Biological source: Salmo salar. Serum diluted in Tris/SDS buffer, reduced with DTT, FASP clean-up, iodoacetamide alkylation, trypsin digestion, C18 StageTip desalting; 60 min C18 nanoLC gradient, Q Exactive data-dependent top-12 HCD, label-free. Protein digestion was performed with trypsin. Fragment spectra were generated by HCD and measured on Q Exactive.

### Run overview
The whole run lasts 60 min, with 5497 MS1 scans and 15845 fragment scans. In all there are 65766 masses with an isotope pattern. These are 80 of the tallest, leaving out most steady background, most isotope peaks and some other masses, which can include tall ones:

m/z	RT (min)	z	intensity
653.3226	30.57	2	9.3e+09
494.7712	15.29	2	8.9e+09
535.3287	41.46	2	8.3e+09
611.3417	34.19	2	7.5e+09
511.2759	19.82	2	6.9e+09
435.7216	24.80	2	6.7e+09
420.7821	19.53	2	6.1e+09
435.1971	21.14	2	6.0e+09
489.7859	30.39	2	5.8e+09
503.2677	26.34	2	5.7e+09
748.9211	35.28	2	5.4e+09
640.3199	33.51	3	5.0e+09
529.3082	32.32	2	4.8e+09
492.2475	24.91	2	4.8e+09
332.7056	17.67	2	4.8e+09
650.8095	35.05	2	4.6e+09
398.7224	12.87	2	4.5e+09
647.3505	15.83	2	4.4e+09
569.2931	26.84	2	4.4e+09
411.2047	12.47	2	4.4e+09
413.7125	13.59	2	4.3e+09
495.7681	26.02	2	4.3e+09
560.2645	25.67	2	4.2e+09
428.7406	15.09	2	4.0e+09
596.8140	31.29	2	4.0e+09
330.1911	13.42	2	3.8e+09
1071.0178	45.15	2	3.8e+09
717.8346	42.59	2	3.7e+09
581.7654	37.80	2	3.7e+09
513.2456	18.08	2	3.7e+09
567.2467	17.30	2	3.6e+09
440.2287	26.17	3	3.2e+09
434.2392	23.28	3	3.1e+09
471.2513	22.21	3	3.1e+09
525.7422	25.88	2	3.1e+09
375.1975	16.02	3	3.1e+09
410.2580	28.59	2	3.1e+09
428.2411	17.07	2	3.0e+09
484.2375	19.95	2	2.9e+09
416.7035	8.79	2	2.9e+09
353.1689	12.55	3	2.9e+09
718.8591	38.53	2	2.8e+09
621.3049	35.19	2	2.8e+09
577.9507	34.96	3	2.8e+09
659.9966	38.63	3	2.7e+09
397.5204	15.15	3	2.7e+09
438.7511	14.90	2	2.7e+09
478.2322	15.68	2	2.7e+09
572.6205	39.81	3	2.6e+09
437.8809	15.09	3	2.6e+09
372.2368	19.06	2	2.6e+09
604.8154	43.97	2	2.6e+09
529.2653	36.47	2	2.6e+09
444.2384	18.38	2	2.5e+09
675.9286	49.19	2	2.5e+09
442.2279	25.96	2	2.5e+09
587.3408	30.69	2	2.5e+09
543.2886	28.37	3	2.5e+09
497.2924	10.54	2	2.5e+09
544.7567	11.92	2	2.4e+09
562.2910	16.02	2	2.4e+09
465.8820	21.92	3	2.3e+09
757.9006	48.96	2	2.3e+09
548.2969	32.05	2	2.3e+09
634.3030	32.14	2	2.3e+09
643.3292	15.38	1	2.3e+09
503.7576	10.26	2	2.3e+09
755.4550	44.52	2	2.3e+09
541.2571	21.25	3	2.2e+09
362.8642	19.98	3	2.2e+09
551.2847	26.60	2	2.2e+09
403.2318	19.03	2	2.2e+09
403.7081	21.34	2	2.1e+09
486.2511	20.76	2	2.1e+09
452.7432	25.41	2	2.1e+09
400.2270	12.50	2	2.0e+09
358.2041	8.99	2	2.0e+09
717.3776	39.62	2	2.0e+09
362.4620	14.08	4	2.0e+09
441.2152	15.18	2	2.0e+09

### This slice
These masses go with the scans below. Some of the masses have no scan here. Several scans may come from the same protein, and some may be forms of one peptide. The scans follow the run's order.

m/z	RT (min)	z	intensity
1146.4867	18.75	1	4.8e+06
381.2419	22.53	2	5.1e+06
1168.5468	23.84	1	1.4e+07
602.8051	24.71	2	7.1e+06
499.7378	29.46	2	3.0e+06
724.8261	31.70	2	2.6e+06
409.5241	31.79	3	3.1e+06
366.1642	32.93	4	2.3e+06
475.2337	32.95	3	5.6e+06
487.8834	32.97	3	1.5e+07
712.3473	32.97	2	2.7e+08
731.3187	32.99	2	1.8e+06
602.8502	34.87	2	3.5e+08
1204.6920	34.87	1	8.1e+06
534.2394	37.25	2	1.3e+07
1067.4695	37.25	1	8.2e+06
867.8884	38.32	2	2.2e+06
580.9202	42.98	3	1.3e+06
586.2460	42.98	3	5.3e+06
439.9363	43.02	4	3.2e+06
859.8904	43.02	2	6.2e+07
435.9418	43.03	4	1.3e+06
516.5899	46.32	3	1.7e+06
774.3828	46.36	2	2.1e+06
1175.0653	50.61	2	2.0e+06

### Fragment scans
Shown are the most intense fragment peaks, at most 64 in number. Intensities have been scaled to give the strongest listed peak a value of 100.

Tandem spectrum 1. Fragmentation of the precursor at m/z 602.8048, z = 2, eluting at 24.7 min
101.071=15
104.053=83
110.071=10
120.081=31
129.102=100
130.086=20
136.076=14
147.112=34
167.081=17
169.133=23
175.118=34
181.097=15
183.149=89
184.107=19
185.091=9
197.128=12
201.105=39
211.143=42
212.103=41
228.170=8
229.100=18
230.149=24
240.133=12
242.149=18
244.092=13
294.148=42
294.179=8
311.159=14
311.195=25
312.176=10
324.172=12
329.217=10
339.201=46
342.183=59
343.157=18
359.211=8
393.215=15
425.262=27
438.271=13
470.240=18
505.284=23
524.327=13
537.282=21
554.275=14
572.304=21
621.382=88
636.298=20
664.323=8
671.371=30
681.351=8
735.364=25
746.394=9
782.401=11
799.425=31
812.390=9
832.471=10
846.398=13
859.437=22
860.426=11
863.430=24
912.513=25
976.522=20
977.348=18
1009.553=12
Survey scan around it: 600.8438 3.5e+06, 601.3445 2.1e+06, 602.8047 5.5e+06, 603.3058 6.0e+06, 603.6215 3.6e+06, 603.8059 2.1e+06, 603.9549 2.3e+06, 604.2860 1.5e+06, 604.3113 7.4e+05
Likeliest peptide: MPLQVNEVM[Oxidation]K (very strong, 99%)
Protein: Apolipoprotein B-100 isoform X1 (apobb.1, A0A1S3M8X5)
Identified fragments: immonium Q (101.071) | immonium M (104.053) | y1-H2O (129.102) | y1-NH3 (130.086) | y1 (147.112) | a2 (201.105) | b2 (229.100) | y2-CH4SO (230.149) | y2 (294.148) | b3-H2O (324.172) | y3-CH4SO (329.217) | int(PLQ) (339.201) | b3 (342.183) | int(VNE) (343.157) | y3 (393.215) | int(PLQV) (438.271) | b4 (470.240) | y9-CH4SO^2 (505.284) | y9^2 (537.282) | y5-CH4SO (572.304) | y5 (636.298) | y6-CH4SO (671.371) | int(PLQVNE) (681.351) | y6 (735.364) | y7-CH4SO (799.425) | b7 (812.390) | y7-NH3 (846.398) | y7 (863.430) | y8-CH4SO (912.513) | y8 (976.522)

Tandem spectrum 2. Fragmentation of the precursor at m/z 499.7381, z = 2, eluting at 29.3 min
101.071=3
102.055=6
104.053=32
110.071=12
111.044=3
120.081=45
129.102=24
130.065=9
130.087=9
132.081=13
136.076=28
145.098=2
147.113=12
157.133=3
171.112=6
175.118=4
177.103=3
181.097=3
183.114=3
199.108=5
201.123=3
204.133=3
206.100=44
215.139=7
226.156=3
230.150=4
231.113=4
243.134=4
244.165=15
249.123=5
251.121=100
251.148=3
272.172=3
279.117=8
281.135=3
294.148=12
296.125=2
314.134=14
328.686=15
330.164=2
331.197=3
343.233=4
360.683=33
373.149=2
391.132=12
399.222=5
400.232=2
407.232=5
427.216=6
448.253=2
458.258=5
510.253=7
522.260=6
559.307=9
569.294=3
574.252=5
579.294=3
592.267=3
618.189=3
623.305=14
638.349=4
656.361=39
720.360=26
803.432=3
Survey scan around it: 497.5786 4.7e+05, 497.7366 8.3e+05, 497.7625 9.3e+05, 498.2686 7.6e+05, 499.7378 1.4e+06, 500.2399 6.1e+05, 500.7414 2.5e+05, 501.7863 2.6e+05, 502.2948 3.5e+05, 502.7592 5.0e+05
Likeliest peptide: MFPTDLM[Oxidation]K (very strong, 99%)
Protein: Apolipoprotein B-100 isoform X1 (apobb.1, A0A1S3M8X5)
Identified fragments: immonium M (104.053) | immonium F (120.081) | y1-H2O (129.102) | y1-NH3 (130.087) | y1 (147.113) | int(PT-CO) (171.112) | int(PT-H2O) (181.097) | int(PT) (199.108) | y2-CH4SO (230.150) | a2 (251.121) | b2 (279.117) | y2 (294.148) | int(PTD-H2O) (296.125) | int(PTD) (314.134) | y6-CH4SO^2 (328.686) | int(TDL) (330.164) | y3-CH4SO (343.233) | y6^2 (360.683) | y3 (407.232) | int(PTDL) (427.216) | y4-CH4SO (458.258) | y4 (522.260) | y5-CH4SO (559.307) | int(PTDLM[Oxidation]) (574.252) | y5 (623.305) | y6-CH4SO (656.361) | y6 (720.360) | y7-CH4SO (803.432)

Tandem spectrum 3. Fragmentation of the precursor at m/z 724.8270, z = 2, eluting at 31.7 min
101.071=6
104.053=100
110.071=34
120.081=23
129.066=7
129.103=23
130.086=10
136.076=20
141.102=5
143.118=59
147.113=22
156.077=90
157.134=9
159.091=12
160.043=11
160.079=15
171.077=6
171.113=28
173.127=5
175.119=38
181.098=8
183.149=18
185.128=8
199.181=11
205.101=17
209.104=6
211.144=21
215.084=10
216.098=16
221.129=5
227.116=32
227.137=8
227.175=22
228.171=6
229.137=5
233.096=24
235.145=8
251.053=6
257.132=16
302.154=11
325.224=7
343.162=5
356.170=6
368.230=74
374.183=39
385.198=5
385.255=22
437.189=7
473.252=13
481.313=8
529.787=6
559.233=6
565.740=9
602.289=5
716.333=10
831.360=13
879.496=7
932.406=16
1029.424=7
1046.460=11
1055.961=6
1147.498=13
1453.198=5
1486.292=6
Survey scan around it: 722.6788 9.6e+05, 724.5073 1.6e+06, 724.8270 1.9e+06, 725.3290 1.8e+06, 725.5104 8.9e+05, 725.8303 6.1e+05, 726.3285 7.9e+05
Likeliest peptide: GLMTNTDNEVFAH (very strong, 99%)
Protein: Apolipoprotein B-100 isoform X1 (apobb.1, A0A1S3M8X5)
Identified fragments: immonium M (104.053) | immonium H (110.071) | immonium F (120.081) | a2 (143.118) | y1 (156.077) | b2 (171.113) | int(MT-CO) (205.101) | y2-H2O (209.104) | int(MT-H2O) (215.084) | int(TN) (216.098) | y2 (227.116) | int(MT) (233.096) | b3 (302.154) | int(NEV) (343.162) | y3-H2O (356.170) | y3 (374.183) | b4-H2O (385.198) | y4 (473.252) | y10-NH3^2 (565.740) | y5 (602.289) | y6 (716.333) | y7 (831.360) | y8 (932.406) | y9-NH3 (1029.424) | y9 (1046.460) | y10 (1147.498)

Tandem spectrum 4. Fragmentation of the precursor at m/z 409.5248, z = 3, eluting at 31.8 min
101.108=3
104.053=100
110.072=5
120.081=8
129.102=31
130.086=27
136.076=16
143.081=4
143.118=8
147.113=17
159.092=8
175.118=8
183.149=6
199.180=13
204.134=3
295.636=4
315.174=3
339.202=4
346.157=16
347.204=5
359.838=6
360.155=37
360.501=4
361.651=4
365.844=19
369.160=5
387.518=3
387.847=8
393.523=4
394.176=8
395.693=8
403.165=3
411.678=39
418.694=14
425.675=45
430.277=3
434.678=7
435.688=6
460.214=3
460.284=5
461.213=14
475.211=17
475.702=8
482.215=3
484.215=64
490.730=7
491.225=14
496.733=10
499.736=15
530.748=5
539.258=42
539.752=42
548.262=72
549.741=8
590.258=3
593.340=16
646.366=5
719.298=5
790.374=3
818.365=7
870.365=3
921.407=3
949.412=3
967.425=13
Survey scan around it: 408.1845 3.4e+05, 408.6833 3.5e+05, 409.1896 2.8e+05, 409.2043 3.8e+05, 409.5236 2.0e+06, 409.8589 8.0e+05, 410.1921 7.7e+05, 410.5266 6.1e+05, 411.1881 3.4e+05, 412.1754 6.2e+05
Likeliest peptide: no reliable match

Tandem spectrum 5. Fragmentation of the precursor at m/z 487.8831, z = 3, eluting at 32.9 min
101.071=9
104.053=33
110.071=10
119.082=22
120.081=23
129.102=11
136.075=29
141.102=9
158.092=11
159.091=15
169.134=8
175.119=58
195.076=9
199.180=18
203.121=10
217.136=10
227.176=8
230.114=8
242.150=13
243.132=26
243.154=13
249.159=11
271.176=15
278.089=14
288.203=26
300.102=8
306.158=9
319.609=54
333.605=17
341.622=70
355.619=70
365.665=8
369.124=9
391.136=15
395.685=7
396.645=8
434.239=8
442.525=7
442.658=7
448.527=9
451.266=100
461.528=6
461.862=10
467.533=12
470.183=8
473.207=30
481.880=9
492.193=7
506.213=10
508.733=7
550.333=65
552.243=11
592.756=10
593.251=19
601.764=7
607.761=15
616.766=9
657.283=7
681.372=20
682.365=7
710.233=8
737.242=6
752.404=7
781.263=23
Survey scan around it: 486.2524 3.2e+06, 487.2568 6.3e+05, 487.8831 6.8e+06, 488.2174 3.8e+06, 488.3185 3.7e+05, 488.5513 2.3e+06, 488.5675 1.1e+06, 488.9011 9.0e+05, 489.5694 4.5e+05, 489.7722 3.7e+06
Likeliest peptide: TQESPEAMVYLR with a calcium ion in place of two protons (+37.947 Da); the site is not settled (strong, 90%)
Protein: Apolipoprotein B-100 isoform X1 (apobb.1, A0A1S3M8X5)
Identified fragments: immonium Q (101.071) | immonium M (104.053) | immonium Y (136.075) | y1-NH3 (158.092) | y1 (175.119) | b2 (230.114) | y2-NH3 (271.176) | y2 (288.203) | y3-NH3 (434.239) | y3 (451.266) | parent-H2O^3 (481.880) | y8^2 (508.733) | y4 (550.333) | y9^2 (552.243) | y10-H2O^2 (607.761) | y10^2 (616.766) | y5 (681.372) | b6 (710.233) | y6 (752.404) | b7 (781.263)

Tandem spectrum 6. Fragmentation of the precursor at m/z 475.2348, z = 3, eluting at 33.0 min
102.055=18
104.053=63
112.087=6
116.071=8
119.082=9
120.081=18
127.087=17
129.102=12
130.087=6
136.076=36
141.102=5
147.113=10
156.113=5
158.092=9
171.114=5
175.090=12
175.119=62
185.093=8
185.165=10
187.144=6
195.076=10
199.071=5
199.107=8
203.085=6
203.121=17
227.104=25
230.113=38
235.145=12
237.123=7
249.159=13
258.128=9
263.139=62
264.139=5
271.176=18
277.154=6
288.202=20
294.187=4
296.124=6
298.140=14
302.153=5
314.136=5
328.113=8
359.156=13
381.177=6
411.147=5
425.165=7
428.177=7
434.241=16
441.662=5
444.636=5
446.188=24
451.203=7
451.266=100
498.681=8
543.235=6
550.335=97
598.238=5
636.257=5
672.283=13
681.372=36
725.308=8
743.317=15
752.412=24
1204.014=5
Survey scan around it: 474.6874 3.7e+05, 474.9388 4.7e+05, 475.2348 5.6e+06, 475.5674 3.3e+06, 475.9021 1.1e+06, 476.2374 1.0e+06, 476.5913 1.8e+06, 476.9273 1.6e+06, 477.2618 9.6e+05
Compared with scan 5, the neutral mass is about 37.94 Da lighter. Recurring here: scan 5's b2, y1, y2, y3, y4, y5 and y6. Shifted by that mass: that scan's b6 to 672.283, b7 to 743.317.
Likeliest peptide: TQESPEAMVYLR (very strong, 99%)
Protein: Apolipoprotein B-100 isoform X1 (apobb.1, A0A1S3M8X5)
Identified fragments: immonium E (102.055) | immonium M (104.053) | immonium R-NH3 (112.087) | immonium Y (136.076) | y1-NH3 (158.092) | int(AM-CO) (175.090) | y1 (175.119) | int(SP) (185.093) | int(PE-CO) (199.107) | int(AM) (203.085) | int(PE) (227.104) | b2 (230.113) | int(VY-CO) (235.145) | int(YL-CO) (249.159) | int(VY) (263.139) | y2-NH3 (271.176) | int(YL) (277.154) | y2 (288.202) | int(ESP-H2O) (296.124) | int(PEA) (298.140) | int(AMV) (302.153) | int(ESP) (314.136) | b3 (359.156) | b4-H2O (428.177) | y3-NH3 (434.241) | b4 (446.188) | y3 (451.266) | b5 (543.235) | y4 (550.335) | b6 (672.283) | y5 (681.372) | b7-H2O (725.308) | b7 (743.317) | y6 (752.412)

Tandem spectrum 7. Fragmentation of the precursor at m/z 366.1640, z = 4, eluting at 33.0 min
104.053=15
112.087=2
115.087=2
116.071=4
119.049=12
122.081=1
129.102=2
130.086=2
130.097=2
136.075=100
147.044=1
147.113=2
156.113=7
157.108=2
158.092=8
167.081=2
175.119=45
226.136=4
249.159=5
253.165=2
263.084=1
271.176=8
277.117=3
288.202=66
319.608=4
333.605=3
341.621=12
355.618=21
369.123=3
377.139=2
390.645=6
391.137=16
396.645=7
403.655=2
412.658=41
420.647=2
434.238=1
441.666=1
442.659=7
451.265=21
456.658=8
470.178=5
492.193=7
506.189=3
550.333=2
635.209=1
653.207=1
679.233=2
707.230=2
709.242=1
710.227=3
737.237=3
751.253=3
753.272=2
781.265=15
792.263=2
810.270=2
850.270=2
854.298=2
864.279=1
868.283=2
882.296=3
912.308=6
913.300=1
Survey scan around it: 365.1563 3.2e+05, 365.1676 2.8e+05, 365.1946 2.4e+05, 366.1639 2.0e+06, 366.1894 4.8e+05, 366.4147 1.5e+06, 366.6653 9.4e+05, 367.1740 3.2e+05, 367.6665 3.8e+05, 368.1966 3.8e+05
Same neutral mass as scan 5, in a different charge state and at about the same time. A modification may sit on another residue here, which would move the fragments between the two sites. Shared peaks include scan 5's b6, b7, y1, y2, y3 and y4.
Likeliest peptide: TQESPEAMVYLR with a calcium ion in place of two protons (+37.947 Da); the site is not settled (strong, 90%)
Protein: Apolipoprotein B-100 isoform X1 (apobb.1, A0A1S3M8X5)
Identified fragments: immonium M (104.053) | immonium R-NH3 (112.087) | immonium Y (136.075) | y1-H2O (157.108) | y1-NH3 (158.092) | y1 (175.119) | y3^2 (226.136) | y2-NH3 (271.176) | y2 (288.202) | y3-NH3 (434.238) | y3 (451.265) | y4 (550.333) | b6 (710.227) | a7 (753.272) | b7 (781.265) | b8 (912.308)

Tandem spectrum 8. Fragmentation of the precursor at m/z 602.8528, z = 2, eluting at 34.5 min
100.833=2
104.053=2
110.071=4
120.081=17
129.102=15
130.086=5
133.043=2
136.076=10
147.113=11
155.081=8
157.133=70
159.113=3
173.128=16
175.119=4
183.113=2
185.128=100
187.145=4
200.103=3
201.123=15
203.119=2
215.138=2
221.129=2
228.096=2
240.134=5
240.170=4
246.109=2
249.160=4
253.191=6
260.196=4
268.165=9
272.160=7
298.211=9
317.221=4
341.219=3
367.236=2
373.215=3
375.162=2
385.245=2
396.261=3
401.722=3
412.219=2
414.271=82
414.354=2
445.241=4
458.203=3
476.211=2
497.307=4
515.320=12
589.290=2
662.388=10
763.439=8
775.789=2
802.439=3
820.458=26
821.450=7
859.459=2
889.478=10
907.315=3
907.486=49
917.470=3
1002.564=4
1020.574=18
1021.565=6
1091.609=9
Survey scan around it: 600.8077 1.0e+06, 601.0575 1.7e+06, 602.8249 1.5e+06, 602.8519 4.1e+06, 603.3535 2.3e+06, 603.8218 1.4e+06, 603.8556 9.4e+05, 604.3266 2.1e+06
Likeliest peptide: IALSGTFTPGIK (very strong, 99%)
Protein: Apolipoprotein B-100 isoform X1 (apobb.1, A0A1S3M8X5)
Identified fragments: immonium F (120.081) | y1-H2O (129.102) | y1-NH3 (130.086) | y1 (147.113) | int(PG) (155.081) | a2 (157.133) | int(LS-CO) (173.128) | int(LS-H2O) (183.113) | b2 (185.128) | int(LS) (201.123) | int(SGT-H2O) (228.096) | int(SGT) (246.109) | y2 (260.196) | int(PGI) (268.165) | int(ALS) (272.160) | b3 (298.211) | y3 (317.221) | b4-H2O (367.236) | y7-H2O^2 (373.215) | b4 (385.245) | y4-H2O (396.261) | y8-H2O^2 (401.722) | y4 (414.271) | y9-H2O^2 (445.241) | y5-H2O (497.307) | y5 (515.320) | y6 (662.388) | y7 (763.439) | y8-H2O (802.439) | y8 (820.458) | y9-H2O (889.478) | y9 (907.486) | y10-H2O (1002.564) | y10 (1020.574) | y11 (1091.609)

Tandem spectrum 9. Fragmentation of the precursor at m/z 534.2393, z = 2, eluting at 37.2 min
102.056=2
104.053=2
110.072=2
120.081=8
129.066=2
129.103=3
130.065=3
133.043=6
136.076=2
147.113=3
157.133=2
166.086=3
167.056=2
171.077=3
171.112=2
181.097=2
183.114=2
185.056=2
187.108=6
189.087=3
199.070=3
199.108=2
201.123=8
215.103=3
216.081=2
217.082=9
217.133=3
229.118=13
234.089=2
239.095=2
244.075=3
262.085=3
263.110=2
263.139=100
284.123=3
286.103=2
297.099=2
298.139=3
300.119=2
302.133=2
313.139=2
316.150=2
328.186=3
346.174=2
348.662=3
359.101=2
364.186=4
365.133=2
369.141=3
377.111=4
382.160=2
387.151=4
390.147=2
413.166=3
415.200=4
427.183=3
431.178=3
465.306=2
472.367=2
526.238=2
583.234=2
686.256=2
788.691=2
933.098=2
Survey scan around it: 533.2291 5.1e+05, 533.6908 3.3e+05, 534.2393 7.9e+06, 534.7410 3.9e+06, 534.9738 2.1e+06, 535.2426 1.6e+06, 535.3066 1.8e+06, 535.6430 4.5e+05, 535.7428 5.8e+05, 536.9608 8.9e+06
Likeliest peptide: IDVSEC[Carbamidomethyl]TPF (strong, 95%)
Protein: Apolipoprotein B-100 isoform X1 (apobb.1, A0A1S3M8X5)
Identified fragments: immonium E (102.056) | immonium F (120.081) | immonium C(cam) (133.043) | y1 (166.086) | int(TP-CO) (171.112) | int(TP-H2O) (181.097) | int(VS) (187.108) | int(SE-CO) (189.087) | int(SE-H2O) (199.070) | int(TP) (199.108) | a2 (201.123) | int(DV) (215.103) | int(SE) (217.082) | b2 (229.118) | int(C[Carbamidomethyl]T-CO) (234.089) | int(C[Carbamidomethyl]T-H2O) (244.075) | int(C[Carbamidomethyl]T) (262.085) | y2 (263.139) | int(DVS-H2O) (284.123) | int(VSE-H2O) (298.139) | int(DVS) (302.133) | int(VSE) (316.150) | b3 (328.186) | y3-H2O (346.174) | int(SEC[Carbamidomethyl]-H2O) (359.101) | y3 (364.186) | int(SEC[Carbamidomethyl]) (377.111) | int(DVSE) (431.178)

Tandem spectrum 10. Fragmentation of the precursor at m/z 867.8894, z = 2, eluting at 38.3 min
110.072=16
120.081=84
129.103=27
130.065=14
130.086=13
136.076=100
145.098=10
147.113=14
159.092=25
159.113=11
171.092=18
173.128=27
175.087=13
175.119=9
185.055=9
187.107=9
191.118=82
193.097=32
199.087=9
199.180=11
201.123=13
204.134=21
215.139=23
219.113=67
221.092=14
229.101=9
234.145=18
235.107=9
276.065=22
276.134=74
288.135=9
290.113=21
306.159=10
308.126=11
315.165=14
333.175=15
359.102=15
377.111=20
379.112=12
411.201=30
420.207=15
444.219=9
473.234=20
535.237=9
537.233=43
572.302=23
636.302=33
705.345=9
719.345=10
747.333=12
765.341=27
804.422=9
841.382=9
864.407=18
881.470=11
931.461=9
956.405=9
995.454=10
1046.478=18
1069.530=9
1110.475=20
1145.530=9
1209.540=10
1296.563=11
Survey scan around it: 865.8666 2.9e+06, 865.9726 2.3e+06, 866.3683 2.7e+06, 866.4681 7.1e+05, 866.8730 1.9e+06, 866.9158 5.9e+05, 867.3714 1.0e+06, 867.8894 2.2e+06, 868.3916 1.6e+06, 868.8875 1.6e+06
Likeliest peptide: AFGYSVDMVEVGM[Oxidation]EGK (very strong, 99%)
Protein: Apolipoprotein B-100 isoform X1 (apobb.1, A0A1S3M8X5)
Identified fragments: immonium F (120.081) | y1-H2O (129.103) | y1-NH3 (130.086) | immonium Y (136.076) | y1 (147.113) | y2-NH3 (187.107) | a2 (191.118) | int(GY-CO) (193.097) | y2 (204.134) | b2 (219.113) | int(GY) (221.092) | b3 (276.134) | int(GYS-H2O) (290.113) | int(GYS) (308.126) | y3-H2O (315.165) | y3 (333.175) | y5-CH4SO (473.234) | y5 (537.233) | y6-CH4SO (572.302) | y6 (636.302) | y7-H2O (747.333) | y7 (765.341) | y8 (864.407) | y9 (995.454) | y10-CH4SO (1046.478) | y10 (1110.475) | y11 (1209.540)

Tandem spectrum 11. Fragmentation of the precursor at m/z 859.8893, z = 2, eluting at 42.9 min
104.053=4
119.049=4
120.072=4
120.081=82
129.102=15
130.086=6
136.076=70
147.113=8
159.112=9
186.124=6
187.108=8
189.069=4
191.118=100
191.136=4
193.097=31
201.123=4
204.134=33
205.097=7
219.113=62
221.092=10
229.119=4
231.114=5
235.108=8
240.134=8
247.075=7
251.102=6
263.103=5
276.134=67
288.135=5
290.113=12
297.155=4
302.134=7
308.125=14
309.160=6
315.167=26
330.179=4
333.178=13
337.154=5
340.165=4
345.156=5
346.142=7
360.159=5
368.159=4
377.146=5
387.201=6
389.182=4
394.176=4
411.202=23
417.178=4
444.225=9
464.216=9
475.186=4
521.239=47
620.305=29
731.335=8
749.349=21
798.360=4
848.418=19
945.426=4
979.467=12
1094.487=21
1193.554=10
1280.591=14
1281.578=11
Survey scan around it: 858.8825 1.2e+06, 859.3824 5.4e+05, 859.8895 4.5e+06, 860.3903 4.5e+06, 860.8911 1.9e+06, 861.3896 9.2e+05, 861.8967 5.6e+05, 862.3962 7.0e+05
Relative to scan 10, this peptide measures about 16.00 Da lighter. The peaks in common include that scan's b2, b3, y1, y2 and y3. Moved by the same mass: scan 10's y5 to 521.239, y6 to 620.305, y7 to 749.349, y8 to 848.418, y9 to 979.467.
Likeliest peptide: AFGYSVDMVEVGMEGK (very strong, 99%)
Protein: Apolipoprotein B-100 isoform X1 (apobb.1, A0A1S3M8X5)
Identified fragments: immonium M (104.053) | immonium F (120.081) | y1-H2O (129.102) | y1-NH3 (130.086) | immonium Y (136.076) | y1 (147.113) | y2-H2O (186.124) | y2-NH3 (187.108) | int(GM) (189.069) | a2 (191.118) | int(GY-CO) (193.097) | int(VE-CO) (201.123) | y2 (204.134) | int(FG) (205.097) | b2 (219.113) | int(GY) (221.092) | int(VE) (229.119) | int(DM) (247.075) | int(YS) (251.102) | b3 (276.134) | int(VGM) (288.135) | int(GYS-H2O) (290.113) | int(SVD) (302.134) | int(GYS) (308.125) | y3-H2O (315.167) | y3 (333.178) | int(VDM) (346.142) | int(MVE) (360.159) | int(FGY) (368.159) | int(EVGM) (417.178) | y4 (464.216) | int(DMVE) (475.186) | y5 (521.239) | y6 (620.305) | y7-H2O (731.335) | y7 (749.349) | y8 (848.418) | y9 (979.467) | y10 (1094.487) | y11 (1193.554) | y12 (1280.591)

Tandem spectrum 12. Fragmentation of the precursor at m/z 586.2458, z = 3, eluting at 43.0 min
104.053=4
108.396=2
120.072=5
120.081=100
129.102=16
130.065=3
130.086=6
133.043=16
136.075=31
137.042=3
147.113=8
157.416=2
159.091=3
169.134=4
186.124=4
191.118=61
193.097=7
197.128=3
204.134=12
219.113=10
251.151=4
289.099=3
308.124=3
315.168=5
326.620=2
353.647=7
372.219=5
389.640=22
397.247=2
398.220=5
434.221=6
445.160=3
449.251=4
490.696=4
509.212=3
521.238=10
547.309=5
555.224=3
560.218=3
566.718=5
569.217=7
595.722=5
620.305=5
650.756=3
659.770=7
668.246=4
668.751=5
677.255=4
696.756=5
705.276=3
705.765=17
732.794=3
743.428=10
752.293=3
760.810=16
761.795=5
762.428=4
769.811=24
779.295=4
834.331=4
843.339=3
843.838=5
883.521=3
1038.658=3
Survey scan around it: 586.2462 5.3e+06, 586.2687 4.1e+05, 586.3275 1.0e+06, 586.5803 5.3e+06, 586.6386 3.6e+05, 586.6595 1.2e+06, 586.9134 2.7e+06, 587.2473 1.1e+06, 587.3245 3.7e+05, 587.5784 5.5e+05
Compared with scan 11, the neutral mass is about 37.95 Da heavier. Shared peaks include that scan's b2, y1, y2, y5 and y6.
Likeliest peptide: AFGYSVDMVEVGMEGK and a calcium ion in place of two protons (+37.947 Da), position not fixed by the fragments (strong, 90%)
Protein: Apolipoprotein B-100 isoform X1 (apobb.1, A0A1S3M8X5)
Identified fragments: immonium M (104.053) | immonium F (120.081) | y1-H2O (129.102) | y1-NH3 (130.086) | immonium Y (136.075) | y1 (147.113) | y2-H2O (186.124) | a2 (191.118) | y2 (204.134) | b2 (219.113) | int(GYS) (308.124) | y3-H2O (315.168) | y5 (521.238) | y10^2 (566.718) | y6 (620.305) | y12^2 (659.770) | y13-NH3^2 (732.794) | y14-H2O^2 (760.810) | y14^2 (769.811) | y15^2 (843.339) | y15^2 M+1 (843.838)

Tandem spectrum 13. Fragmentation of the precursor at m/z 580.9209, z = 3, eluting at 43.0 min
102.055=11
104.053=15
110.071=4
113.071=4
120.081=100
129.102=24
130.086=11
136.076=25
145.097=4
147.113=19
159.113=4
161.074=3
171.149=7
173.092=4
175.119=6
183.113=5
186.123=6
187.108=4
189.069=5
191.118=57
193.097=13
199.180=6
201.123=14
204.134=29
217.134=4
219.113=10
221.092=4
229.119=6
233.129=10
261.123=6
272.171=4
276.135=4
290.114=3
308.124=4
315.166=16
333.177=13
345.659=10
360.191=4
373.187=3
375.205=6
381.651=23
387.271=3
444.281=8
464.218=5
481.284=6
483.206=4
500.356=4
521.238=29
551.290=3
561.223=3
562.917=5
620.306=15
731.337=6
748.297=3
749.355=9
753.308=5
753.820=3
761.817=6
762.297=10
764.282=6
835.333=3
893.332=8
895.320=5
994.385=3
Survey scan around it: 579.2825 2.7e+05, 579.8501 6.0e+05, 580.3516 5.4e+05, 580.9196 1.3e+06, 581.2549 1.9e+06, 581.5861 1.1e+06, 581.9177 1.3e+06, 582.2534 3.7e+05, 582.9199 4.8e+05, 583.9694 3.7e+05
Compared with scan 11, this peptide measures about 21.98 Da heavier. The peaks in common include scan 11's b3, y1, y2, y3, y4, y5, y6 and y7.
Likeliest peptide: AFGYSVDMVEVGMEGK + a sodium ion in place of a proton (+21.982 Da) (site open) (strong, 90%)
Protein: Apolipoprotein B-100 isoform X1 (apobb.1, A0A1S3M8X5)
Identified fragments: immonium E (102.055) | immonium M (104.053) | immonium F (120.081) | y1-H2O (129.102) | y1-NH3 (130.086) | immonium Y (136.076) | y1 (147.113) | int(GM-CO) (161.074) | y2-H2O (186.123) | y2-NH3 (187.108) | int(GM) (189.069) | a2 (191.118) | int(GY-CO) (193.097) | int(VE-CO) (201.123) | y2 (204.134) | b2 (219.113) | int(GY) (221.092) | int(VE) (229.119) | y5^2 (261.123) | b3 (276.135) | int(GYS-H2O) (290.114) | int(GYS) (308.124) | y3-H2O (315.166) | y3 (333.177) | y4 (464.218) | y5 (521.238) | y6 (620.306) | y7-H2O (731.337) | y7 (749.355) | y14-NH3^2 (753.308)

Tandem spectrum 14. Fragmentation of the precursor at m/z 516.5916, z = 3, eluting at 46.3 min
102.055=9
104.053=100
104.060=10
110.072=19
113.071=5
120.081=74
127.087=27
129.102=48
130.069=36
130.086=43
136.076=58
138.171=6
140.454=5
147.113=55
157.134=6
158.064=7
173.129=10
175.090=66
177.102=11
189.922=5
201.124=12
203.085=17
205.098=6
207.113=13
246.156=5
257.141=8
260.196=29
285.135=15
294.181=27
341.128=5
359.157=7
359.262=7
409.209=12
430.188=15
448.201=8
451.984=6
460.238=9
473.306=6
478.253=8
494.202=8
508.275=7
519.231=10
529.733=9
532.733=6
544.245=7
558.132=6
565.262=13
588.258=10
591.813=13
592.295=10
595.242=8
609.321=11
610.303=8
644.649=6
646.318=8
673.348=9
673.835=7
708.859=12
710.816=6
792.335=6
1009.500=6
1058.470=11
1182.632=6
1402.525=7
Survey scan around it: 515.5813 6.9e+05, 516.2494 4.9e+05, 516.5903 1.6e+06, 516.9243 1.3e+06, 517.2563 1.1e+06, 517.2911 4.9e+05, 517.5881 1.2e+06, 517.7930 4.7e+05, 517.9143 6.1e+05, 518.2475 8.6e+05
Likeliest peptide: MAYSAGLMIDNVLK, carrying a sodium ion in place of a proton (+21.982 Da) at an undetermined site (strong, 90%)
Protein: Apolipoprotein B-100 isoform X1 (apobb.1, A0A1S3M8X5)
Identified fragments: immonium M (104.053) | y1-H2O (129.102) | y1-NH3 (130.086) | immonium Y (136.076) | y1 (147.113) | a2 (175.090) | b2 (203.085) | y2 (260.196) | y3 (359.262) | y4 (473.306) | y11^2 (591.813) | y5-H2O (592.295) | y12^2 (673.348) | y13^2 (708.859) | y11 (1182.632)

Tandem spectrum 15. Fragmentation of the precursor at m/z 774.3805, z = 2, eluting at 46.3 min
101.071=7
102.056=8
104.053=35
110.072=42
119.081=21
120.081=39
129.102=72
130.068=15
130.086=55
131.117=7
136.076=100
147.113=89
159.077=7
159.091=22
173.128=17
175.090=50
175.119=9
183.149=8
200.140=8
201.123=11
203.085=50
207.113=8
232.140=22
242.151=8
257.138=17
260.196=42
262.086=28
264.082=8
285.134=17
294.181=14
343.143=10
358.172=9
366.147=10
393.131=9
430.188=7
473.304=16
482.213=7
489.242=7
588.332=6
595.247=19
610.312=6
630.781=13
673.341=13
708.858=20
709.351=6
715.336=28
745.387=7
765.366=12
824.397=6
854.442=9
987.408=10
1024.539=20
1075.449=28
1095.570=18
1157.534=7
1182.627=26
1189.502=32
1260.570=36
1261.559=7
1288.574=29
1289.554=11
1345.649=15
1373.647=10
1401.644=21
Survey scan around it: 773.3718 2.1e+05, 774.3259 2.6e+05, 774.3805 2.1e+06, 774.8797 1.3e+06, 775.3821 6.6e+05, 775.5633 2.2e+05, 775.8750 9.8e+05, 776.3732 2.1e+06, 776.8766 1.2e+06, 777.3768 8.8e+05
Same neutral mass as scan 14, at another charge and at about the same time. The peaks in common include that scan's b2, y1, y2, y4, y11, y12^2 and y13^2.
Likeliest peptide: MAYSAGLMIDNVLK plus a sodium ion in place of a proton (+21.982 Da), site not determined (strong, 90%)
Protein: Apolipoprotein B-100 isoform X1 (apobb.1, A0A1S3M8X5)
Identified fragments: immonium M (104.053) | y1-H2O (129.102) | y1-NH3 (130.086) | immonium Y (136.076) | y1 (147.113) | int(SA) (159.077) | a2 (175.090) | b2 (203.085) | int(AGL) (242.151) | y2 (260.196) | b3 (366.147) | y4 (473.304) | y5 (610.312) | y12^2 (673.341) | y13^2 (708.858) | parent-H2O^2 (765.366) | y7 (854.442) | y9 (1024.539) | b10 (1075.449) | y10 (1095.570) | y11 (1182.627) | b11 (1189.502) | a12 (1260.570) | b12 (1288.574) | a13 (1373.647) | b13 (1401.644)

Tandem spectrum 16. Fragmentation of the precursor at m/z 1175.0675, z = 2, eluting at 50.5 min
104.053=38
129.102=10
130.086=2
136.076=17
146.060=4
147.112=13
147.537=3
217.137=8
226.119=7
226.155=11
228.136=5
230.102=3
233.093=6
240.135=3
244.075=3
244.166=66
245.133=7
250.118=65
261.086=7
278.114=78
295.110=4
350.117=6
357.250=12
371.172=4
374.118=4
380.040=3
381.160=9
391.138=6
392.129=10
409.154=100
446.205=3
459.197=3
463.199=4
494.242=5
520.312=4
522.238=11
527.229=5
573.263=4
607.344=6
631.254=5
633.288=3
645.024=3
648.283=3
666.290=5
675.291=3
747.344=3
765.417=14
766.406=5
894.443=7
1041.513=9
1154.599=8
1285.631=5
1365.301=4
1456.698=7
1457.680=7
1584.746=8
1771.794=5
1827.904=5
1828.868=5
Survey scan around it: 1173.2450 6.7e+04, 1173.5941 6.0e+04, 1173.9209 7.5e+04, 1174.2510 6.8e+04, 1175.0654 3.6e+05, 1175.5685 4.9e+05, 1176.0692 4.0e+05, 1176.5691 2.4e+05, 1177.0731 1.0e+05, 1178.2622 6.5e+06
Likeliest peptide: NYMIGSVQGNMLFEGTSYLPK (very strong, 99%)
Protein: Apolipoprotein B-100 isoform X1 (apobb.1, A0A1S3M8X5)
Identified fragments: immonium M (104.053) | y1-H2O (129.102) | y1-NH3 (130.086) | immonium Y (136.076) | y1 (147.112) | int(MI-CO) (217.137) | y2-H2O (226.155) | int(VQ) (228.136) | y2 (244.166) | int(MI) (245.133) | a2 (250.118) | b2-NH3 (261.086) | b2 (278.114) | int(YM) (295.110) | y3 (357.250) | a3 (381.160) | b3-H2O (391.138) | b3-NH3 (392.129) | b3 (409.154) | a4 (494.242) | y4 (520.312) | b4 (522.238) | y5 (607.344) | b6-H2O (648.283) | b6 (666.290) | b7-H2O (747.344) | y7 (765.417) | y8 (894.443) | y9 (1041.513) | y10 (1154.599) | y11 (1285.631) | y13 (1456.698) | b14 (1584.746) | y17 (1827.904)

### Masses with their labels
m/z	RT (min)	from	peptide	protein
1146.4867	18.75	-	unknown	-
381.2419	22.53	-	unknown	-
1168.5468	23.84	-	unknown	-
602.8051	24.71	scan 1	MPLQVNEVM[Oxidation]K	apobb.1
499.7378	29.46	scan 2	MFPTDLM[Oxidation]K	apobb.1
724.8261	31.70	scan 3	GLMTNTDNEVFAH	apobb.1
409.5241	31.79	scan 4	unknown	-
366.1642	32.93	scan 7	TQESPEAMVYLR with a calcium ion in place of two protons (+37.947 Da) (unlocalised)	apobb.1
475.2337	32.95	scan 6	TQESPEAMVYLR	apobb.1
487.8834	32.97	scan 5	TQESPEAMVYLR, carrying a calcium ion in place of two protons (+37.947 Da) at an undetermined site	apobb.1
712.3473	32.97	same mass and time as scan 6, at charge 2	TQESPEAMVYLR	apobb.1
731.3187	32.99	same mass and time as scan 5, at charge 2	TQESPEAMVYLR and a calcium ion in place of two protons (+37.947 Da), position not fixed by the fragments	apobb.1
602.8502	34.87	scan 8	IALSGTFTPGIK	apobb.1
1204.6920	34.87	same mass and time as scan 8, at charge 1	IALSGTFTPGIK	apobb.1
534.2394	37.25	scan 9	IDVSEC[Carbamidomethyl]TPF	apobb.1
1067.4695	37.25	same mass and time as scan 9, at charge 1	IDVSEC[Carbamidomethyl]TPF	apobb.1
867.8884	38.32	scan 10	AFGYSVDMVEVGM[Oxidation]EGK	apobb.1
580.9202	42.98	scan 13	AFGYSVDMVEVGMEGK, carrying a sodium ion in place of a proton (+21.982 Da) at an undetermined site	apobb.1
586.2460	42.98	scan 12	AFGYSVDMVEVGMEGK plus a calcium ion in place of two protons (+37.947 Da), site not determined	apobb.1
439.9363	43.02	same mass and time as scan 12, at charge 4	AFGYSVDMVEVGMEGK with a calcium ion in place of two protons (+37.947 Da); the site is not settled	apobb.1
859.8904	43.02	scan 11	AFGYSVDMVEVGMEGK	apobb.1
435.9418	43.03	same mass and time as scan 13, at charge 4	AFGYSVDMVEVGMEGK with a sodium ion in place of a proton (+21.982 Da); the site is not settled	apobb.1
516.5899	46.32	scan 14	MAYSAGLMIDNVLK, carrying a sodium ion in place of a proton (+21.982 Da) at an undetermined site	apobb.1
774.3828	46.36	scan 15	MAYSAGLMIDNVLK and a sodium ion in place of a proton (+21.982 Da), position not fixed by the fragments	apobb.1
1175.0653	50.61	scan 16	NYMIGSVQGNMLFEGTSYLPK	apobb.1

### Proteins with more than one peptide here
- Scans 1, 2, 3, 5, 6, 7, 8, 9, 10, 11, 12, 13, 14, 15 and 16: 9 peptides of Apolipoprotein B-100 isoform X1 (apobb.1, A0A1S3M8X5). These scans cover residues 621-641, 651-666, 697-706, 742-753, 770-804, 824-835 and 935-943 of its 3630 residues.